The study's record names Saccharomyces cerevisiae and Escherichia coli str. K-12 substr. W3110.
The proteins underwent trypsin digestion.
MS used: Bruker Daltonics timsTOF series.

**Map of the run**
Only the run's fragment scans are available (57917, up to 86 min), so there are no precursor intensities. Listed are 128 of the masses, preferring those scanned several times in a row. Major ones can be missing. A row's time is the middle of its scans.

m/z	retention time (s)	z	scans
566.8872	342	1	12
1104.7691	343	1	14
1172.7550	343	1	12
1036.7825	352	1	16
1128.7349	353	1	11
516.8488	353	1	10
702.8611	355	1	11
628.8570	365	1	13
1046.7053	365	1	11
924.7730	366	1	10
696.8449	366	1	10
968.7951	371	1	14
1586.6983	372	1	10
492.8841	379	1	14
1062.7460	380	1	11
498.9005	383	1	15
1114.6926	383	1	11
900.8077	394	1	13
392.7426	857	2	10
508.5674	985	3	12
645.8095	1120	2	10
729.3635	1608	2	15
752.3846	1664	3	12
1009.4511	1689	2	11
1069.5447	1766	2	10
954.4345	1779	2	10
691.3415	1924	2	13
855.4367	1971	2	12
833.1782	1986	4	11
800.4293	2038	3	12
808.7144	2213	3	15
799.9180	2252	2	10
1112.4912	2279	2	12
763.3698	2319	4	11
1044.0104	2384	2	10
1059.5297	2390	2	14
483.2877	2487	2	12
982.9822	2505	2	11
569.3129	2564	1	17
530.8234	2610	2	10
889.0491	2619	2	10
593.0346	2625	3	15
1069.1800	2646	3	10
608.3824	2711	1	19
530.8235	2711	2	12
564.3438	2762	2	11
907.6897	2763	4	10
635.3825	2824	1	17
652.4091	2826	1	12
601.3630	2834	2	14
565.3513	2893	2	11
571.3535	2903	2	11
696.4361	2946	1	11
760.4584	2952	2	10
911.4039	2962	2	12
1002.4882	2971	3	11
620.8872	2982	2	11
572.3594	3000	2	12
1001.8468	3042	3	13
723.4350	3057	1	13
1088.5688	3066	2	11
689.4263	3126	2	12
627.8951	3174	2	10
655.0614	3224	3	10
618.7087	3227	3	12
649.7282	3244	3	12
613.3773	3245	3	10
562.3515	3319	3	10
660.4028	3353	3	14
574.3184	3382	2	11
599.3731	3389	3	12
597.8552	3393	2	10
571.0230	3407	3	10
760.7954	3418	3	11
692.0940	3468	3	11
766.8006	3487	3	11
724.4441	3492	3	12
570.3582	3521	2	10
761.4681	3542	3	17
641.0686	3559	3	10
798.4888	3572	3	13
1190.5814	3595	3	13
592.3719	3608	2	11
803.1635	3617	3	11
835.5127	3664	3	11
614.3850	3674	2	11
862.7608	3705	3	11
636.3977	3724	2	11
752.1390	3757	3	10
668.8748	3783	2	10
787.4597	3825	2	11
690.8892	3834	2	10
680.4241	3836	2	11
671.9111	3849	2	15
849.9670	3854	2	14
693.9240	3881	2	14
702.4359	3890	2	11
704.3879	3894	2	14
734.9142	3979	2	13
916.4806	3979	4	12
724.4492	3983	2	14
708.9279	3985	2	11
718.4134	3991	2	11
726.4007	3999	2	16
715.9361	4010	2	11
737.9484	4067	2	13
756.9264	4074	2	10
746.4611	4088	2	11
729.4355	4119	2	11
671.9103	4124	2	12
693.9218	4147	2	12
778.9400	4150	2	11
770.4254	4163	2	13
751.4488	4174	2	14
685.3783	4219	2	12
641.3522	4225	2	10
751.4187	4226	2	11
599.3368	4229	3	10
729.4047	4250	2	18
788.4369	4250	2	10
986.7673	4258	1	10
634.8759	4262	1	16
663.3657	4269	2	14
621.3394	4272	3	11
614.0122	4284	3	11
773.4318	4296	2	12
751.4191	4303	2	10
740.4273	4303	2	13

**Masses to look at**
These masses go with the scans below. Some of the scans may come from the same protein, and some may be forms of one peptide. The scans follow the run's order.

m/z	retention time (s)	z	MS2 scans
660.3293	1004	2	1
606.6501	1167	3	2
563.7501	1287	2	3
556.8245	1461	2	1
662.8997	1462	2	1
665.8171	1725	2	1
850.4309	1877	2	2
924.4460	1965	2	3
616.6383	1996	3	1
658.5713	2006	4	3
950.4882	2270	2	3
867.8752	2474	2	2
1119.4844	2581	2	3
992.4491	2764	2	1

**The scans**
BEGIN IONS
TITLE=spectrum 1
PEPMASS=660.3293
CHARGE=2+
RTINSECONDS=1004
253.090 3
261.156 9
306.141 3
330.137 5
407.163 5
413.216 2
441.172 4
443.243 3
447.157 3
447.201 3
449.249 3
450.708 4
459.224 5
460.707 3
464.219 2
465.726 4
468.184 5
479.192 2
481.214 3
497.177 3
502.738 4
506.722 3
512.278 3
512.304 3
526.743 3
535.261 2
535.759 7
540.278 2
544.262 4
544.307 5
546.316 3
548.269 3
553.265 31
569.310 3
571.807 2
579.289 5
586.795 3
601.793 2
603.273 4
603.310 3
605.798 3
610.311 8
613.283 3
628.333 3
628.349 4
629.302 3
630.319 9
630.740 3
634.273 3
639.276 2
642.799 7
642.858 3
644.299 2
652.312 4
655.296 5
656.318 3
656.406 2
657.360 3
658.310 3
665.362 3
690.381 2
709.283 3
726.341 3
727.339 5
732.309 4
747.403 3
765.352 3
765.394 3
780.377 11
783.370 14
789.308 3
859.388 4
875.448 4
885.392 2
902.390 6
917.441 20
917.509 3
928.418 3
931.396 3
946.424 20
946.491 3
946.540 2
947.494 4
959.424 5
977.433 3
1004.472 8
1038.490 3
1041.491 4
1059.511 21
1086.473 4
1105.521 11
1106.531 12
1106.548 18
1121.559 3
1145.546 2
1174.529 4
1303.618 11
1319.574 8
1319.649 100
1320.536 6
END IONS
Annotation: y2 +NK at 261.16; y6 at 665.36; y7 +D at 780.38; y8 +H at 917.44; y8²⁺ at 459.22; y9 +S at 1004.47; y9²⁺ at 502.74; y10 +T at 1105.52; y10²⁺ at 553.27; b5 at 540.28; b6 +D at 655.30; b7 +A at 726.34; b8 +G at 783.37; b9 +Y at 946.42; b10 +I at 1059.51; y8-NH3²⁺ at 450.71; y10-H2O²⁺ at 544.26; b8-H2O at 765.35; b9-H2O at 928.42; b10-H2O at 1041.49; a5 at 512.28; prec at 1319.65; internal-TSHD at 441.17; y10 iso1 at 1106.53
Best candidate: TITSHDAGYINK (confident)

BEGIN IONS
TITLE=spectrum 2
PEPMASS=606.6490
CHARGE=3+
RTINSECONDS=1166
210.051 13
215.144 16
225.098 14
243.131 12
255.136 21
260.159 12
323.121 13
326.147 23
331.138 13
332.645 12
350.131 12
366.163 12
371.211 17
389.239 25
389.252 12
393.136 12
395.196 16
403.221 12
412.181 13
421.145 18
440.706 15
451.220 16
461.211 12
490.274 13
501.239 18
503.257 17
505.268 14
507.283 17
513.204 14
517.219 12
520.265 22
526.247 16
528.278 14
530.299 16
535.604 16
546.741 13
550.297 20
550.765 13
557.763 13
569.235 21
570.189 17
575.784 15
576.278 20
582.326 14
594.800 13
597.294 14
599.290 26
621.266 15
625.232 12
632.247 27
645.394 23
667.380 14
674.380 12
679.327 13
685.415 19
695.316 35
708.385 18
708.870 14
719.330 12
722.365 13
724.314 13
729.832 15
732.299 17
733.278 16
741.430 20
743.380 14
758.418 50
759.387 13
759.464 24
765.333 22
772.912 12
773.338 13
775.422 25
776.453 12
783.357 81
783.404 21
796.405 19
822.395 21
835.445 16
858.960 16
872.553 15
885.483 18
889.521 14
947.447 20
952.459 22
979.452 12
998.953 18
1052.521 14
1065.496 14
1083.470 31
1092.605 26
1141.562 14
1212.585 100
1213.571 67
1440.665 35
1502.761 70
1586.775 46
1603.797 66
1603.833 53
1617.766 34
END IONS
Compared with scan 1, this peptide measures about 498.28 Da heavier. The peaks in common include that scan's b8. Shifted by that mass: scan 1's y9 to 1502.76 (y13 here), y10 to 1603.80 (y14 here).
Annotation: y3 +LEK at 389.24; y5 +KQ at 645.39; y9 at 1092.61; y10²⁺ +A at 582.33; y13 +SHD at 1502.76; y14 +T at 1603.80; y15²⁺ +I at 858.96; b4 at 403.22; b8 at 783.36; y6-H2O at 741.43; y6-H2O²⁺ at 371.21; y13-NH3²⁺ at 743.38; y14-NH3 at 1586.78; internal-TSH at 326.15
Best candidate: TITSHDAGYINKQLEK (confident)

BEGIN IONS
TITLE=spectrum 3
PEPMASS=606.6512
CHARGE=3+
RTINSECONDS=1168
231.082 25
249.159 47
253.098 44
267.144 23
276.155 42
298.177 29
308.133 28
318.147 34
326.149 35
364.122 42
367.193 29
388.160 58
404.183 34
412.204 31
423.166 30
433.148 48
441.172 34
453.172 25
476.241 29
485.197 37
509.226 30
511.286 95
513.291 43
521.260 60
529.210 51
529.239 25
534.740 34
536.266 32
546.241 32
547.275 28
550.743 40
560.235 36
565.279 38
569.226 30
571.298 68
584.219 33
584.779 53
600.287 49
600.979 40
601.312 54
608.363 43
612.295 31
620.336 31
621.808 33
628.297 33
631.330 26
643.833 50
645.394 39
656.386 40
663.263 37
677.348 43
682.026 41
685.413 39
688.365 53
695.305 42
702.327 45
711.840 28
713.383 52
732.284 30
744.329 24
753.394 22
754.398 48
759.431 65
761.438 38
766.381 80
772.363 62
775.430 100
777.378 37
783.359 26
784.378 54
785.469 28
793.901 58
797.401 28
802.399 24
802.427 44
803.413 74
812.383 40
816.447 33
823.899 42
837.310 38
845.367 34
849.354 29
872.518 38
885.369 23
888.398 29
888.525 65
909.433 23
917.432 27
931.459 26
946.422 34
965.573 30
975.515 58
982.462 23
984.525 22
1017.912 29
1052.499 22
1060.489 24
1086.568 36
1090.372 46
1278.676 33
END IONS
Against scan 1, the neutral mass is about 498.29 Da heavier. The peaks in common include scan 1's b8 and b9. Shifted by that mass, divided by the ion's charge: that scan's y2 to 759.43 (y6 here), y7 to 1278.68 (y11 here), y10²⁺ to 802.40 (y14²⁺ here).
Annotation: y2 +EK at 276.16; y5 +KQL at 645.39; y6 +N at 759.43; y7 +I at 872.52; y11 at 1278.68; y14²⁺ +TSH at 802.40; b8 at 783.36; b9 +Y at 946.42; y11-NH3²⁺ at 631.33; y14-NH3²⁺ at 793.90; b3-H2O at 298.18; b10-H2O²⁺ at 521.26; prec-NH3³⁺ at 600.98; prec-NH3³⁺ iso1 at 601.31
Best candidate: TITSHDAGYINKQLEK (leaning)

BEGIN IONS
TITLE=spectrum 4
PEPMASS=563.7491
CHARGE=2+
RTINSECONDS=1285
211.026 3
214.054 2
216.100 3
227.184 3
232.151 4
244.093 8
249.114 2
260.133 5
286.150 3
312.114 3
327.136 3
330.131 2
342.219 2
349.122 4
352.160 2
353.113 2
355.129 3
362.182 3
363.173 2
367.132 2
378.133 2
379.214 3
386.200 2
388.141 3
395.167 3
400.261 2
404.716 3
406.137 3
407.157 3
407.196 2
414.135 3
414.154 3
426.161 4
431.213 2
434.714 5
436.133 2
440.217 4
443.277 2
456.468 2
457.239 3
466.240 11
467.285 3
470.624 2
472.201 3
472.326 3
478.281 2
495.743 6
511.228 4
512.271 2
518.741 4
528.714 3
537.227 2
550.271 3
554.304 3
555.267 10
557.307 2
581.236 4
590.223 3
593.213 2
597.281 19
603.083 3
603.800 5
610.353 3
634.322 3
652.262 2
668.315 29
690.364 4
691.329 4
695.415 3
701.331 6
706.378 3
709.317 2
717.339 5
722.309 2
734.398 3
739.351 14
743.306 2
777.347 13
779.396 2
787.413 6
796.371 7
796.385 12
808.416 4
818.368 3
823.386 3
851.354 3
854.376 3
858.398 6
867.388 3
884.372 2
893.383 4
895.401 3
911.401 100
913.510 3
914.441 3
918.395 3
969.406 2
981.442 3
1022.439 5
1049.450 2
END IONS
Annotation: y3 +FGR at 379.21; y4 +S at 466.24; y5 +M at 597.28; y6 +A at 668.32; y7 +A at 739.35; y8 +G at 796.37; y9 +N(deam) at 911.40; b2 +SQ at 216.10; b4 +N(deam)G at 388.14; y3-NH3 at 362.18; y9-H2O at 893.38; y10-NH3 at 1022.44; y10-H2O²⁺ at 511.23; internal-QN(deam) at 244.09
Best candidate: SQN(deam)GAAMSFGR (confident)

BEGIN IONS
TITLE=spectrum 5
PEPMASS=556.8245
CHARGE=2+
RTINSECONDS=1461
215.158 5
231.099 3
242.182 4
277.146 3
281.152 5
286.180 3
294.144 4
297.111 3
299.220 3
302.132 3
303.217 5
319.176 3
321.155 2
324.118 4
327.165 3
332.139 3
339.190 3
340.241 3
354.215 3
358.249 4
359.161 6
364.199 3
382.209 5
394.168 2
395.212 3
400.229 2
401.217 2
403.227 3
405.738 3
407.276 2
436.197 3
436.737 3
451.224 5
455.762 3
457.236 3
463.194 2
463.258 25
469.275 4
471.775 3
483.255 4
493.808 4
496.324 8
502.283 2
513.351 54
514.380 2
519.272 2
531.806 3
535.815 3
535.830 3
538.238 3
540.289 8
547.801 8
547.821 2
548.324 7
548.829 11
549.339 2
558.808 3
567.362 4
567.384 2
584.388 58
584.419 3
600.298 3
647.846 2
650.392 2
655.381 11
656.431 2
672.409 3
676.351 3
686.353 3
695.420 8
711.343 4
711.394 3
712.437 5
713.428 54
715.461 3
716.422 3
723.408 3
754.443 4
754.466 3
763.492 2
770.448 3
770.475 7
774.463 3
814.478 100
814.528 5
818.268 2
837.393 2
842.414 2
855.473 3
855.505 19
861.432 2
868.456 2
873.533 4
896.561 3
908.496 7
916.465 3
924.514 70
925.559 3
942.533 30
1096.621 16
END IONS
Annotation: y2 +KR at 303.22; y4 +PL at 513.35; y5 +A at 584.39; y6 +E at 713.43; y7 +T at 814.48; y8 +Q at 942.53; y8²⁺ at 471.78; b6 at 600.30; y4-NH3 at 496.32; y5-NH3 at 567.36; y6-H2O at 695.42; y8-H2O at 924.51; y8-NH3²⁺ at 463.26; b4-H2O at 382.21; prec-H2O²⁺ at 547.82; internal-TE at 231.10; internal-TEA at 302.13
Best candidate: GLQTEAPLKR (confident)

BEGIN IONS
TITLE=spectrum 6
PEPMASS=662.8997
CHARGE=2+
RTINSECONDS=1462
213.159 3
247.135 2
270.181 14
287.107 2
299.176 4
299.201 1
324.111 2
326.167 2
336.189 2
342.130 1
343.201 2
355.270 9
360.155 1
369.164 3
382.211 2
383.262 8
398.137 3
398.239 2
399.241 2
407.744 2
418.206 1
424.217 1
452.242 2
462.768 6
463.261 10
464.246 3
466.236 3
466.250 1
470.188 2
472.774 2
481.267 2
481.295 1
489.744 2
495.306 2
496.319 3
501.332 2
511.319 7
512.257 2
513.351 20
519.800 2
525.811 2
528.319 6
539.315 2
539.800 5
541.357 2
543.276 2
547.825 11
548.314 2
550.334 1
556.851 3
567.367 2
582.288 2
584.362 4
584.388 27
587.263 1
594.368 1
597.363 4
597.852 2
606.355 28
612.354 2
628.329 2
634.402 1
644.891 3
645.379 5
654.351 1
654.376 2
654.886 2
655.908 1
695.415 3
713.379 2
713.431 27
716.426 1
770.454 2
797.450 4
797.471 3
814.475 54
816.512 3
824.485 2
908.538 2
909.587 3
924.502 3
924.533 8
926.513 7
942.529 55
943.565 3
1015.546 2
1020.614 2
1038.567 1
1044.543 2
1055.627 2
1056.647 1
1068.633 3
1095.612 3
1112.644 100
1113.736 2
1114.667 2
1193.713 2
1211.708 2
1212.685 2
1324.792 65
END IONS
Relative to scan 5, this peptide measures about 212.15 Da heavier. Shared peaks include scan 5's y4, y5, y6, y7 and y8.
Annotation: y4 at 513.35; y5 +A at 584.39; y6 +E at 713.43; y7 +T at 814.48; y7²⁺ at 407.74; y8 +Q at 942.53; y9 +L at 1055.63; y9²⁺ at 528.32; y10 +G at 1112.64; y11 +V at 1211.71; y11²⁺ at 606.36; b2 +IV at 213.16; b3 +G at 270.18; b4 +L at 383.26; b5 +Q at 511.32; y4-NH3 at 496.32; y5-NH3 at 567.37; y6-H2O at 695.42; y7-NH3 at 797.45; y8-H2O at 924.53; y8-H2O²⁺ at 462.77; y8-NH3²⁺ at 463.26; y9-NH3²⁺ at 519.80; y10-NH3 at 1095.61; y10-H2O²⁺ at 547.83; y10-NH3²⁺ at 548.31; y11-H2O at 1193.71; y11-H2O²⁺ at 597.36; y11-NH3²⁺ at 597.85; b6-H2O at 594.37; a4 at 355.27; prec-NH3²⁺ at 654.38; prec at 1324.79; internal-VGLQ at 398.24
Best candidate: IVGLQTEAPLKR (confident)

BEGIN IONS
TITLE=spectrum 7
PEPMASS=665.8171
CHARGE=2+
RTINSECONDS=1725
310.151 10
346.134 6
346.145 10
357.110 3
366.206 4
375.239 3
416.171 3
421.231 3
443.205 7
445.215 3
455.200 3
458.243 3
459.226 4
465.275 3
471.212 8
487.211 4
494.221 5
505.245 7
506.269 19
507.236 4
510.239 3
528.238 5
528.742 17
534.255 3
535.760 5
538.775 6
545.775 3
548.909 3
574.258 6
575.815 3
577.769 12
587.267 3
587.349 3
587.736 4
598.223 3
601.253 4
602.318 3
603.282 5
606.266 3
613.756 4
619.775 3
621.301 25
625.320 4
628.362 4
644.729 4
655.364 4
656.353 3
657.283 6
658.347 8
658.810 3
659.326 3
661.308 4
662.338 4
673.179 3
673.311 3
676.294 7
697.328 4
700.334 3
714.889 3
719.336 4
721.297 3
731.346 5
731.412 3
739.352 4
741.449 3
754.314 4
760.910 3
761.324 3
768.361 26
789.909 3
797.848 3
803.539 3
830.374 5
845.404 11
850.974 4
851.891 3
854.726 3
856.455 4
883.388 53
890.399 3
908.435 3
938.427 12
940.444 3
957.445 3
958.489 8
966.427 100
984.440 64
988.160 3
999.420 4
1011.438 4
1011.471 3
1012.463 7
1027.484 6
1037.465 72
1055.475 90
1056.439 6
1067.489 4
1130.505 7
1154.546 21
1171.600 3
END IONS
Annotation: b3 +THA at 310.15; b5 +PV at 506.27; b6 +D at 621.30; b7 +F at 768.36; b8 +D at 883.39; b9 +T at 984.44; b10 +A at 1055.48; b10²⁺ at 528.24; b11 +V at 1154.55; b11²⁺ at 577.77; b6-H2O at 603.28; b9-H2O at 966.43; b10-H2O at 1037.47; a10 at 1027.48
Best candidate: THAPVDFDTAVAS (confident)

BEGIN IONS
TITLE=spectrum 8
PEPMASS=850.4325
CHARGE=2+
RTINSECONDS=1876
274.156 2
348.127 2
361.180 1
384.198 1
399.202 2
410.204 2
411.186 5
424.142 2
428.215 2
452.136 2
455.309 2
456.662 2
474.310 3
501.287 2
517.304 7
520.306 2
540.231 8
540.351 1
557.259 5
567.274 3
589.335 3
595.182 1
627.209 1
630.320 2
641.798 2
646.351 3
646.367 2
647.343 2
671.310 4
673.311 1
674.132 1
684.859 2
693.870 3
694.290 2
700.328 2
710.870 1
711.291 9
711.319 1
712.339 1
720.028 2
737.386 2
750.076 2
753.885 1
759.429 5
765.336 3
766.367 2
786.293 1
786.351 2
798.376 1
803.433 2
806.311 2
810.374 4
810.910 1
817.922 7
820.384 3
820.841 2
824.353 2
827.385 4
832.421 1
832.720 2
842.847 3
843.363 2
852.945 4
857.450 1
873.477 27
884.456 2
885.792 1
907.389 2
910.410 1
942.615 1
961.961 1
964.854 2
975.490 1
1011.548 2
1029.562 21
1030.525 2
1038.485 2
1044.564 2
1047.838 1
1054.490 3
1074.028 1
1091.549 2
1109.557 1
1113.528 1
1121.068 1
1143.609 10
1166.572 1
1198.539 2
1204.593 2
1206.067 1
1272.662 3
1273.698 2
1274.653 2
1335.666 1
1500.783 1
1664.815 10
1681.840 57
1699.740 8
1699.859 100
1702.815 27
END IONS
Annotation: y4 at 517.30; y5 +E at 646.35; y6 +L at 759.43; y7 +N at 873.48; y9 +GV at 1029.56; y10 +N at 1143.61; y11 +E at 1272.66; y13 +DL at 1500.78; b4 at 428.22; b5 +E at 557.26; b6 +N at 671.31; b8 +GV at 827.39; y9-H2O at 1011.55; y12-NH3²⁺ at 684.86; b4-H2O at 410.20; b4-NH3 at 411.19; b5-NH3 at 540.23; b7-NH3 at 711.29; b8-NH3 at 810.37; prec at 1699.86
Best candidate: QADLENGVNLEQTIR (confident)

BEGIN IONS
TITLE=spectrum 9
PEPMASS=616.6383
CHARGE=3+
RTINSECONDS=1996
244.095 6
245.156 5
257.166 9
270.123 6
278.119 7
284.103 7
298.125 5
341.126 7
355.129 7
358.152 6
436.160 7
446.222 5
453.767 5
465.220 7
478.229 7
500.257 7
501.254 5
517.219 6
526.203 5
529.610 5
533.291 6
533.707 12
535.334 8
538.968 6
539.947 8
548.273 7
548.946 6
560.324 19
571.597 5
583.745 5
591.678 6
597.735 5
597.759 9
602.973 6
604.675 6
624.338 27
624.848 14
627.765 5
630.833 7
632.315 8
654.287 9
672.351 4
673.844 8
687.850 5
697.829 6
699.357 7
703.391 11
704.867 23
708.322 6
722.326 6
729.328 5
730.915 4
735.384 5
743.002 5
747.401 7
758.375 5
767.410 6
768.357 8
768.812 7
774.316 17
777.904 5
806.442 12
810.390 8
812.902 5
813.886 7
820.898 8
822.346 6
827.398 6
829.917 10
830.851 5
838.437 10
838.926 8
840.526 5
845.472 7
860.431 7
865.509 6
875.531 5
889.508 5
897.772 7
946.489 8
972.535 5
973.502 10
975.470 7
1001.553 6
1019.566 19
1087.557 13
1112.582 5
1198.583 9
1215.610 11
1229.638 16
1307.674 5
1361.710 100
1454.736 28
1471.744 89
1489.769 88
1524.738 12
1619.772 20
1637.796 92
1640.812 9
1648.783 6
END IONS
Annotation: y4 at 535.33; y6 +RD at 806.44; y8 +NV at 1019.57; y10²⁺ +EV at 624.34; y11 +N at 1361.71; y12 +Q at 1489.77; y13²⁺ +W at 838.44; b10 at 1198.58; y8-H2O at 1001.55; y11-H2O²⁺ at 672.35; y12-H2O at 1471.74; y13-NH3²⁺ at 829.92; b3-H2O at 341.13; b12-NH3²⁺ at 722.33
Best candidate: GDWQNEVNVRDFIQK (confident)

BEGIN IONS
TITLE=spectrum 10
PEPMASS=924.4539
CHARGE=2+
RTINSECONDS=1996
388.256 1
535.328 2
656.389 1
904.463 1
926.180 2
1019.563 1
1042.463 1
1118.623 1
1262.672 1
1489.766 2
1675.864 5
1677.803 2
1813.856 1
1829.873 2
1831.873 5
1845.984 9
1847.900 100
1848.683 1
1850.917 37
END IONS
The same neutral mass as scan 9, at another charge and at about the same time. Shared peaks include that scan's y4, y8 and y12.
Annotation: y3 +IQK at 388.26; y4 +F at 535.33; y8 at 1019.56; y9 +V at 1118.62; y12 +QNE at 1489.77; y13 +W at 1675.86; b9 at 1042.46; prec at 1847.90
Best candidate: GDWQNEVNVRDFIQK (fairly confident)

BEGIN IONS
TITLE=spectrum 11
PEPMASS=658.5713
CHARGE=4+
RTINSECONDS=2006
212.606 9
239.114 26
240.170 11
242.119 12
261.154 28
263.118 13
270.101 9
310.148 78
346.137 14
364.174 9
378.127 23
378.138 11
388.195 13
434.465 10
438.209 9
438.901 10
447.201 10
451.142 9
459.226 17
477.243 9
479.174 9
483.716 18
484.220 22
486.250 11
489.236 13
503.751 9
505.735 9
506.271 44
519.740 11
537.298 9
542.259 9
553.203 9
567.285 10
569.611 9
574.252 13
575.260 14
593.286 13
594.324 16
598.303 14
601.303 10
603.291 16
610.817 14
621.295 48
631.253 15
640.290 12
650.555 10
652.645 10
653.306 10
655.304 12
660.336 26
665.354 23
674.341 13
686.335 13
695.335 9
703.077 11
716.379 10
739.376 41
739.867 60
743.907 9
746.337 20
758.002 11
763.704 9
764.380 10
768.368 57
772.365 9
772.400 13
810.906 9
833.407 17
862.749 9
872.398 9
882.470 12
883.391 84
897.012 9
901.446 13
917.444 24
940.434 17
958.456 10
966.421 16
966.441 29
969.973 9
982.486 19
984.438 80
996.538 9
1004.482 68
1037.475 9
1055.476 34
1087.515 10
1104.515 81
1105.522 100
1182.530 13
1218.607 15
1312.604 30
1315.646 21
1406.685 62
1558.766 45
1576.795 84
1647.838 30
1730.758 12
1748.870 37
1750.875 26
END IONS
Against scan 7, the neutral mass is about 1300.64 Da heavier. The peaks in common include that scan's b3, b5, b6, b7, b8, b9 and b10.
Annotation: y2 +NK at 261.15; y4 +YI at 537.30; y5 +G at 594.32; y6 +A at 665.35; y8 +HD at 917.44; y8²⁺ at 459.23; y9 +S at 1004.48; y10 +T at 1105.52; y11 +I at 1218.61; y12²⁺ +T at 660.34; y13 +S at 1406.69; y14²⁺ +A at 739.38; y15 +V at 1576.80; y16 +A at 1647.84; y17 +T at 1748.87; b2 +TH at 239.11; b3 +A at 310.15; b5 +PV at 506.27; b6 +D at 621.30; b7 +F at 768.37; b8 +D at 883.39; b9 +T at 984.44; b10 +A at 1055.48; b13 +VAS at 1312.60; y10-H2O at 1087.52; y11-NH3²⁺ at 601.30; y13-NH3²⁺ at 695.34; y15-H2O at 1558.77; y21-NH3²⁺ at 1104.52; b6-H2O at 603.29; b9-H2O at 966.44; b9-H2O²⁺ at 483.72; b10-H2O at 1037.48; internal-DFD at 378.13; internal-DFDT at 479.17; internal-PVDFD at 574.25; b9-H2O²⁺ iso1 at 484.22
Best candidate: THAPVDFDTAVASTITSHDAGYINK (confident)

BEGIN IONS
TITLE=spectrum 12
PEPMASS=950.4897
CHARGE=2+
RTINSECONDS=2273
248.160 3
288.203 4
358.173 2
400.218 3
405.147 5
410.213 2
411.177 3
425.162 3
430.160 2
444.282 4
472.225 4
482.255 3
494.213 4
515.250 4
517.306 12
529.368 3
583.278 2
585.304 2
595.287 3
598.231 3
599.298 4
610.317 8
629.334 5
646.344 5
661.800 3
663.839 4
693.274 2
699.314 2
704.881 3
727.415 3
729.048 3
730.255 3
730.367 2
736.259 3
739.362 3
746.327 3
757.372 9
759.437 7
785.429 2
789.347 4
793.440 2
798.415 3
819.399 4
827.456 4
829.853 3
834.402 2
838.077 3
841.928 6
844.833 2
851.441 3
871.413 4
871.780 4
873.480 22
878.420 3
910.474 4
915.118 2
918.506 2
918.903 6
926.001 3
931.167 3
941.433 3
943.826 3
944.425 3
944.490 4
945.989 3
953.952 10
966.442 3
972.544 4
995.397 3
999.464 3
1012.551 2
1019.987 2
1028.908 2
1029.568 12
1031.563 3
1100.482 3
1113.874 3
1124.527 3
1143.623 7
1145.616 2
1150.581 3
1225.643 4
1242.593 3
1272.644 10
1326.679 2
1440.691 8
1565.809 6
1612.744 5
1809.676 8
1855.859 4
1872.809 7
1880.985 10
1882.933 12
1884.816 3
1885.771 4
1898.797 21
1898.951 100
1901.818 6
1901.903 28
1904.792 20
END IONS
Relative to scan 8, this peptide measures about 200.11 Da heavier. Shared peaks include scan 8's y4, y5, y6, y7, y9, y10 and y11. Shifted by that mass: scan 8's b5 to 757.37 (b7 here), b6 to 871.41 (b8 here).
Annotation: y2 +IR at 288.20; y4 +QT at 517.31; y5 +E at 646.34; y6 +L at 759.44; y7 +N at 873.48; y8 +V at 972.54; y9 +G at 1029.57; y10 +N at 1143.62; y11 +E at 1272.64; b4 at 400.22; b5 +D at 515.25; b7 +LE at 757.37; b8 +N at 871.41; y5-NH3 at 629.33; y9-NH3 at 1012.55; y15-NH3²⁺ at 841.93; b6-H2O at 610.32; b7-H2O at 739.36; b11-NH3 at 1124.53
Best candidate: SLQADLENGVNLEQTIR (confident)

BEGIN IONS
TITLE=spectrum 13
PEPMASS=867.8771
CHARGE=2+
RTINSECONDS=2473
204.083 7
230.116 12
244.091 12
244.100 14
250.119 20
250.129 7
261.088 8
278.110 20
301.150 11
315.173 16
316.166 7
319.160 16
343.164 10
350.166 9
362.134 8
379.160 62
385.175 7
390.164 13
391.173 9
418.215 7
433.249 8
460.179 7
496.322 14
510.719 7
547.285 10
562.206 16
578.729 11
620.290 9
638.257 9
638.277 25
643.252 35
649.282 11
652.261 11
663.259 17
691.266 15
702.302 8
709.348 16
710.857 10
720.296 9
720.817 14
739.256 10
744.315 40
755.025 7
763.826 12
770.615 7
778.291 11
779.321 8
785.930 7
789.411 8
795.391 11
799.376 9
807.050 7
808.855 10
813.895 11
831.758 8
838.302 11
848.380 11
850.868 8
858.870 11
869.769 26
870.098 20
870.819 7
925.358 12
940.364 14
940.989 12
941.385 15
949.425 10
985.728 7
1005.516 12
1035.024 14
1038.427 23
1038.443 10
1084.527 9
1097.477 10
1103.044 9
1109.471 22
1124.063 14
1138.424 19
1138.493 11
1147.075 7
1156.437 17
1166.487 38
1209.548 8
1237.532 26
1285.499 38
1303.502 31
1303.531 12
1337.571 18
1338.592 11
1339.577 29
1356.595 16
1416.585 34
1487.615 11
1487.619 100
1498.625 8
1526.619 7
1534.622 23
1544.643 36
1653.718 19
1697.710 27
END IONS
Annotation: y4 at 319.16; y8 at 795.39; y13 at 1356.60; b2 +NY at 278.11; b3 +T at 379.16; b8 at 940.36; b10 +ES at 1156.44; b11 +F at 1303.50; b12 +L at 1416.59; b13 +A at 1487.62; b14 +G at 1544.64; y3-H2O at 230.12; y4-H2O at 301.15; y10-H2O at 949.43; y13-H2O at 1338.59; b2-NH3 at 261.09; b3-NH3 at 362.13; b10-H2O at 1138.42; b11-H2O at 1285.50; b14-H2O at 1526.62; a2 at 250.12; prec-H2O²⁺ at 858.87; internal-PYE at 390.16
Best candidate: NYTPYEGDESFLAGAT (confident)

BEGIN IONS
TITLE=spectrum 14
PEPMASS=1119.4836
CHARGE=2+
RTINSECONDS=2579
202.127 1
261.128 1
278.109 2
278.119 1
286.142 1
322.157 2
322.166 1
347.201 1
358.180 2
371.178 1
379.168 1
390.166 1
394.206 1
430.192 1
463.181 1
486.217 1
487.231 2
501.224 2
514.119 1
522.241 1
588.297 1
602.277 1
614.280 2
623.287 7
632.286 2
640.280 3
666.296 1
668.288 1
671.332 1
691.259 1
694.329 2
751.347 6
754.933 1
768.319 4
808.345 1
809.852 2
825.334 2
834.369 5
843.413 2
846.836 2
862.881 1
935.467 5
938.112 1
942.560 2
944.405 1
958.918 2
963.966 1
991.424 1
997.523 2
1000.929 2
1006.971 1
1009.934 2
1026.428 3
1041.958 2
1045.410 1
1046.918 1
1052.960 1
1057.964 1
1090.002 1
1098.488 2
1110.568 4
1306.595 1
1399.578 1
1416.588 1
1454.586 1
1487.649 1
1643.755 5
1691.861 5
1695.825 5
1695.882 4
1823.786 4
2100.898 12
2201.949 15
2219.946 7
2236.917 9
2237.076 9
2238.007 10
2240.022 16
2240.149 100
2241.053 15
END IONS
Against scan 13, the neutral mass is about 503.21 Da heavier. The peaks in common include that scan's b2, b3, b12 and b13.
Annotation: y3 +TTT at 322.16; y5 +EA at 522.24; y6 +T at 623.29; y7 +A at 694.33; y8 +G at 751.35; y10 +LA at 935.47; b2 +NY at 278.11; b3 +T at 379.17; b6 +PYE at 768.32; b7 +G at 825.33; b12 at 1416.59; b13 +A at 1487.65; b12-NH3 at 1399.58; b20-H2O at 2100.90
Best candidate: NYTPYEGDESFLAGATEATTT (fairly confident)

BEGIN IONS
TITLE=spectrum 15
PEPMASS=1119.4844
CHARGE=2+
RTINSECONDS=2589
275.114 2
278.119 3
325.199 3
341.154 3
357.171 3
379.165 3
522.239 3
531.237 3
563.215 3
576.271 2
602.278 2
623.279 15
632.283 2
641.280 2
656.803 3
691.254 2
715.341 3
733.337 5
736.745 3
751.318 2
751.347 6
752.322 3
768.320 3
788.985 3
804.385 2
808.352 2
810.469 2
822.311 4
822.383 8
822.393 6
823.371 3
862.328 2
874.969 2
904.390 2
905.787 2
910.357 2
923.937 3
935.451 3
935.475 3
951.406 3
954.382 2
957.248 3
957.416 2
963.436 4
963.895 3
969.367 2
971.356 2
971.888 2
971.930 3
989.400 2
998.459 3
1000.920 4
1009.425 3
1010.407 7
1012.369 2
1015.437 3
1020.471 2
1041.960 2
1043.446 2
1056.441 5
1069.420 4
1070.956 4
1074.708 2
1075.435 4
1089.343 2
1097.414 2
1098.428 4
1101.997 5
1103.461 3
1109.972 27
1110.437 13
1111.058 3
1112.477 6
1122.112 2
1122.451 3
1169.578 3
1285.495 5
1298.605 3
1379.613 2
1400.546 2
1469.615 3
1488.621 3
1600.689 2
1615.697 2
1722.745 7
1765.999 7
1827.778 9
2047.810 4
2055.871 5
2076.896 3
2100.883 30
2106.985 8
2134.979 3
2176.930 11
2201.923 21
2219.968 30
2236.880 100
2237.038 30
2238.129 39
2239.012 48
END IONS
The same precursor as scan 14 and at about the same time. The peaks in common include scan 14's b3, b6, y5, y6, y8 and y10.
Annotation: y5 at 522.24; y6 +T at 623.28; y8 +GA at 751.35; y9 +A at 822.38; y10 +L at 935.48; y12 +SF at 1169.58; y13 +E at 1298.61; b3 +NYT at 379.17; b6 +PYE at 768.32; b9 +GDE at 1069.42; b15 at 1615.70; y8-H2O at 733.34; y9-H2O at 804.39; b11-H2O at 1285.50; b13-H2O at 1469.62; b17-H2O at 1827.78; b20-H2O at 2100.88
Best candidate: NYTPYEGDESFLAGATEATTT (fairly confident)

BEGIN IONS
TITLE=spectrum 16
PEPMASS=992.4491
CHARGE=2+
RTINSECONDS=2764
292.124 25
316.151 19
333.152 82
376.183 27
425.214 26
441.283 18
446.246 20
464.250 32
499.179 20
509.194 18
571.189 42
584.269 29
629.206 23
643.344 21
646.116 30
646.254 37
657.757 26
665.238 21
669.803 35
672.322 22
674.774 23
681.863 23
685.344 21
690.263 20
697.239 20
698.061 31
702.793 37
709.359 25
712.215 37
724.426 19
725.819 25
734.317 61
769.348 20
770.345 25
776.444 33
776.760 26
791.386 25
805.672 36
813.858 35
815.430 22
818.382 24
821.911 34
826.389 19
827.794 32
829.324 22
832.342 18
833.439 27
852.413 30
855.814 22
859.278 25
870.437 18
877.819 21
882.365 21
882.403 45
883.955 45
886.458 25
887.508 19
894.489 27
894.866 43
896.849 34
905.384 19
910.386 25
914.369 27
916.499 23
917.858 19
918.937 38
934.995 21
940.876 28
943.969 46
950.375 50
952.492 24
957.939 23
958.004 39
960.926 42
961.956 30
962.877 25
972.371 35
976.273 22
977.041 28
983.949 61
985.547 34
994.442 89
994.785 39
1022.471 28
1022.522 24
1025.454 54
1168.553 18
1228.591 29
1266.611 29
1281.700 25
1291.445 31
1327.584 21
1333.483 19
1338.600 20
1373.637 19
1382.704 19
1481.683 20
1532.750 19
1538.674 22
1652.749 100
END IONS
Annotation: y2 +QW at 333.15; y3 +I at 446.25; y11 at 1228.59; b4 at 499.18; b10 at 1025.45; b13 +NAQ at 1338.60; b15 +EA at 1538.67; prec-NH3²⁺ at 983.95
Best candidate: YGYDISGPATNAQEAIQW (leaning)

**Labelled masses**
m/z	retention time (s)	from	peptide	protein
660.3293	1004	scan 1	TITSHDAGYINK	pflB
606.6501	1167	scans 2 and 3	TITSHDAGYINKQLEK	pflB
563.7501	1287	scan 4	SQN(deam)GAAMSFGR	pflB
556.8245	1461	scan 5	GLQTEAPLKR	pflB
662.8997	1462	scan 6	IVGLQTEAPLKR	pflB
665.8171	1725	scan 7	THAPVDFDTAVAS	pflB
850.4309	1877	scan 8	QADLENGVNLEQTIR	pflB
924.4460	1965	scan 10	GDWQNEVNVRDFIQK	pflB
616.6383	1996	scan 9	GDWQNEVNVRDFIQK	pflB
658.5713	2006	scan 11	THAPVDFDTAVASTITSHDAGYINK	pflB
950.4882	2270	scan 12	SLQADLENGVNLEQTIR	pflB
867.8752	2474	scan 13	NYTPYEGDESFLAGAT	pflB
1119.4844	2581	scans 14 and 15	NYTPYEGDESFLAGATEATTT	pflB
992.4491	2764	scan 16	YGYDISGPATNAQEAIQW (uncertain)	pflB, if the peptide is right

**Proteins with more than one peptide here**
- Scans 1, 2, 4, 5, 6, 7, 8, 9, 10, 11, 12, 13, 14 and 15: 12 peptides of Formate acetyltransferase 1 (pflB, P09373). These scans cover residues 18-53, 68-108, 203-219 and 269-279 of its 760 residues. Scans 3 and 16 may belong here too.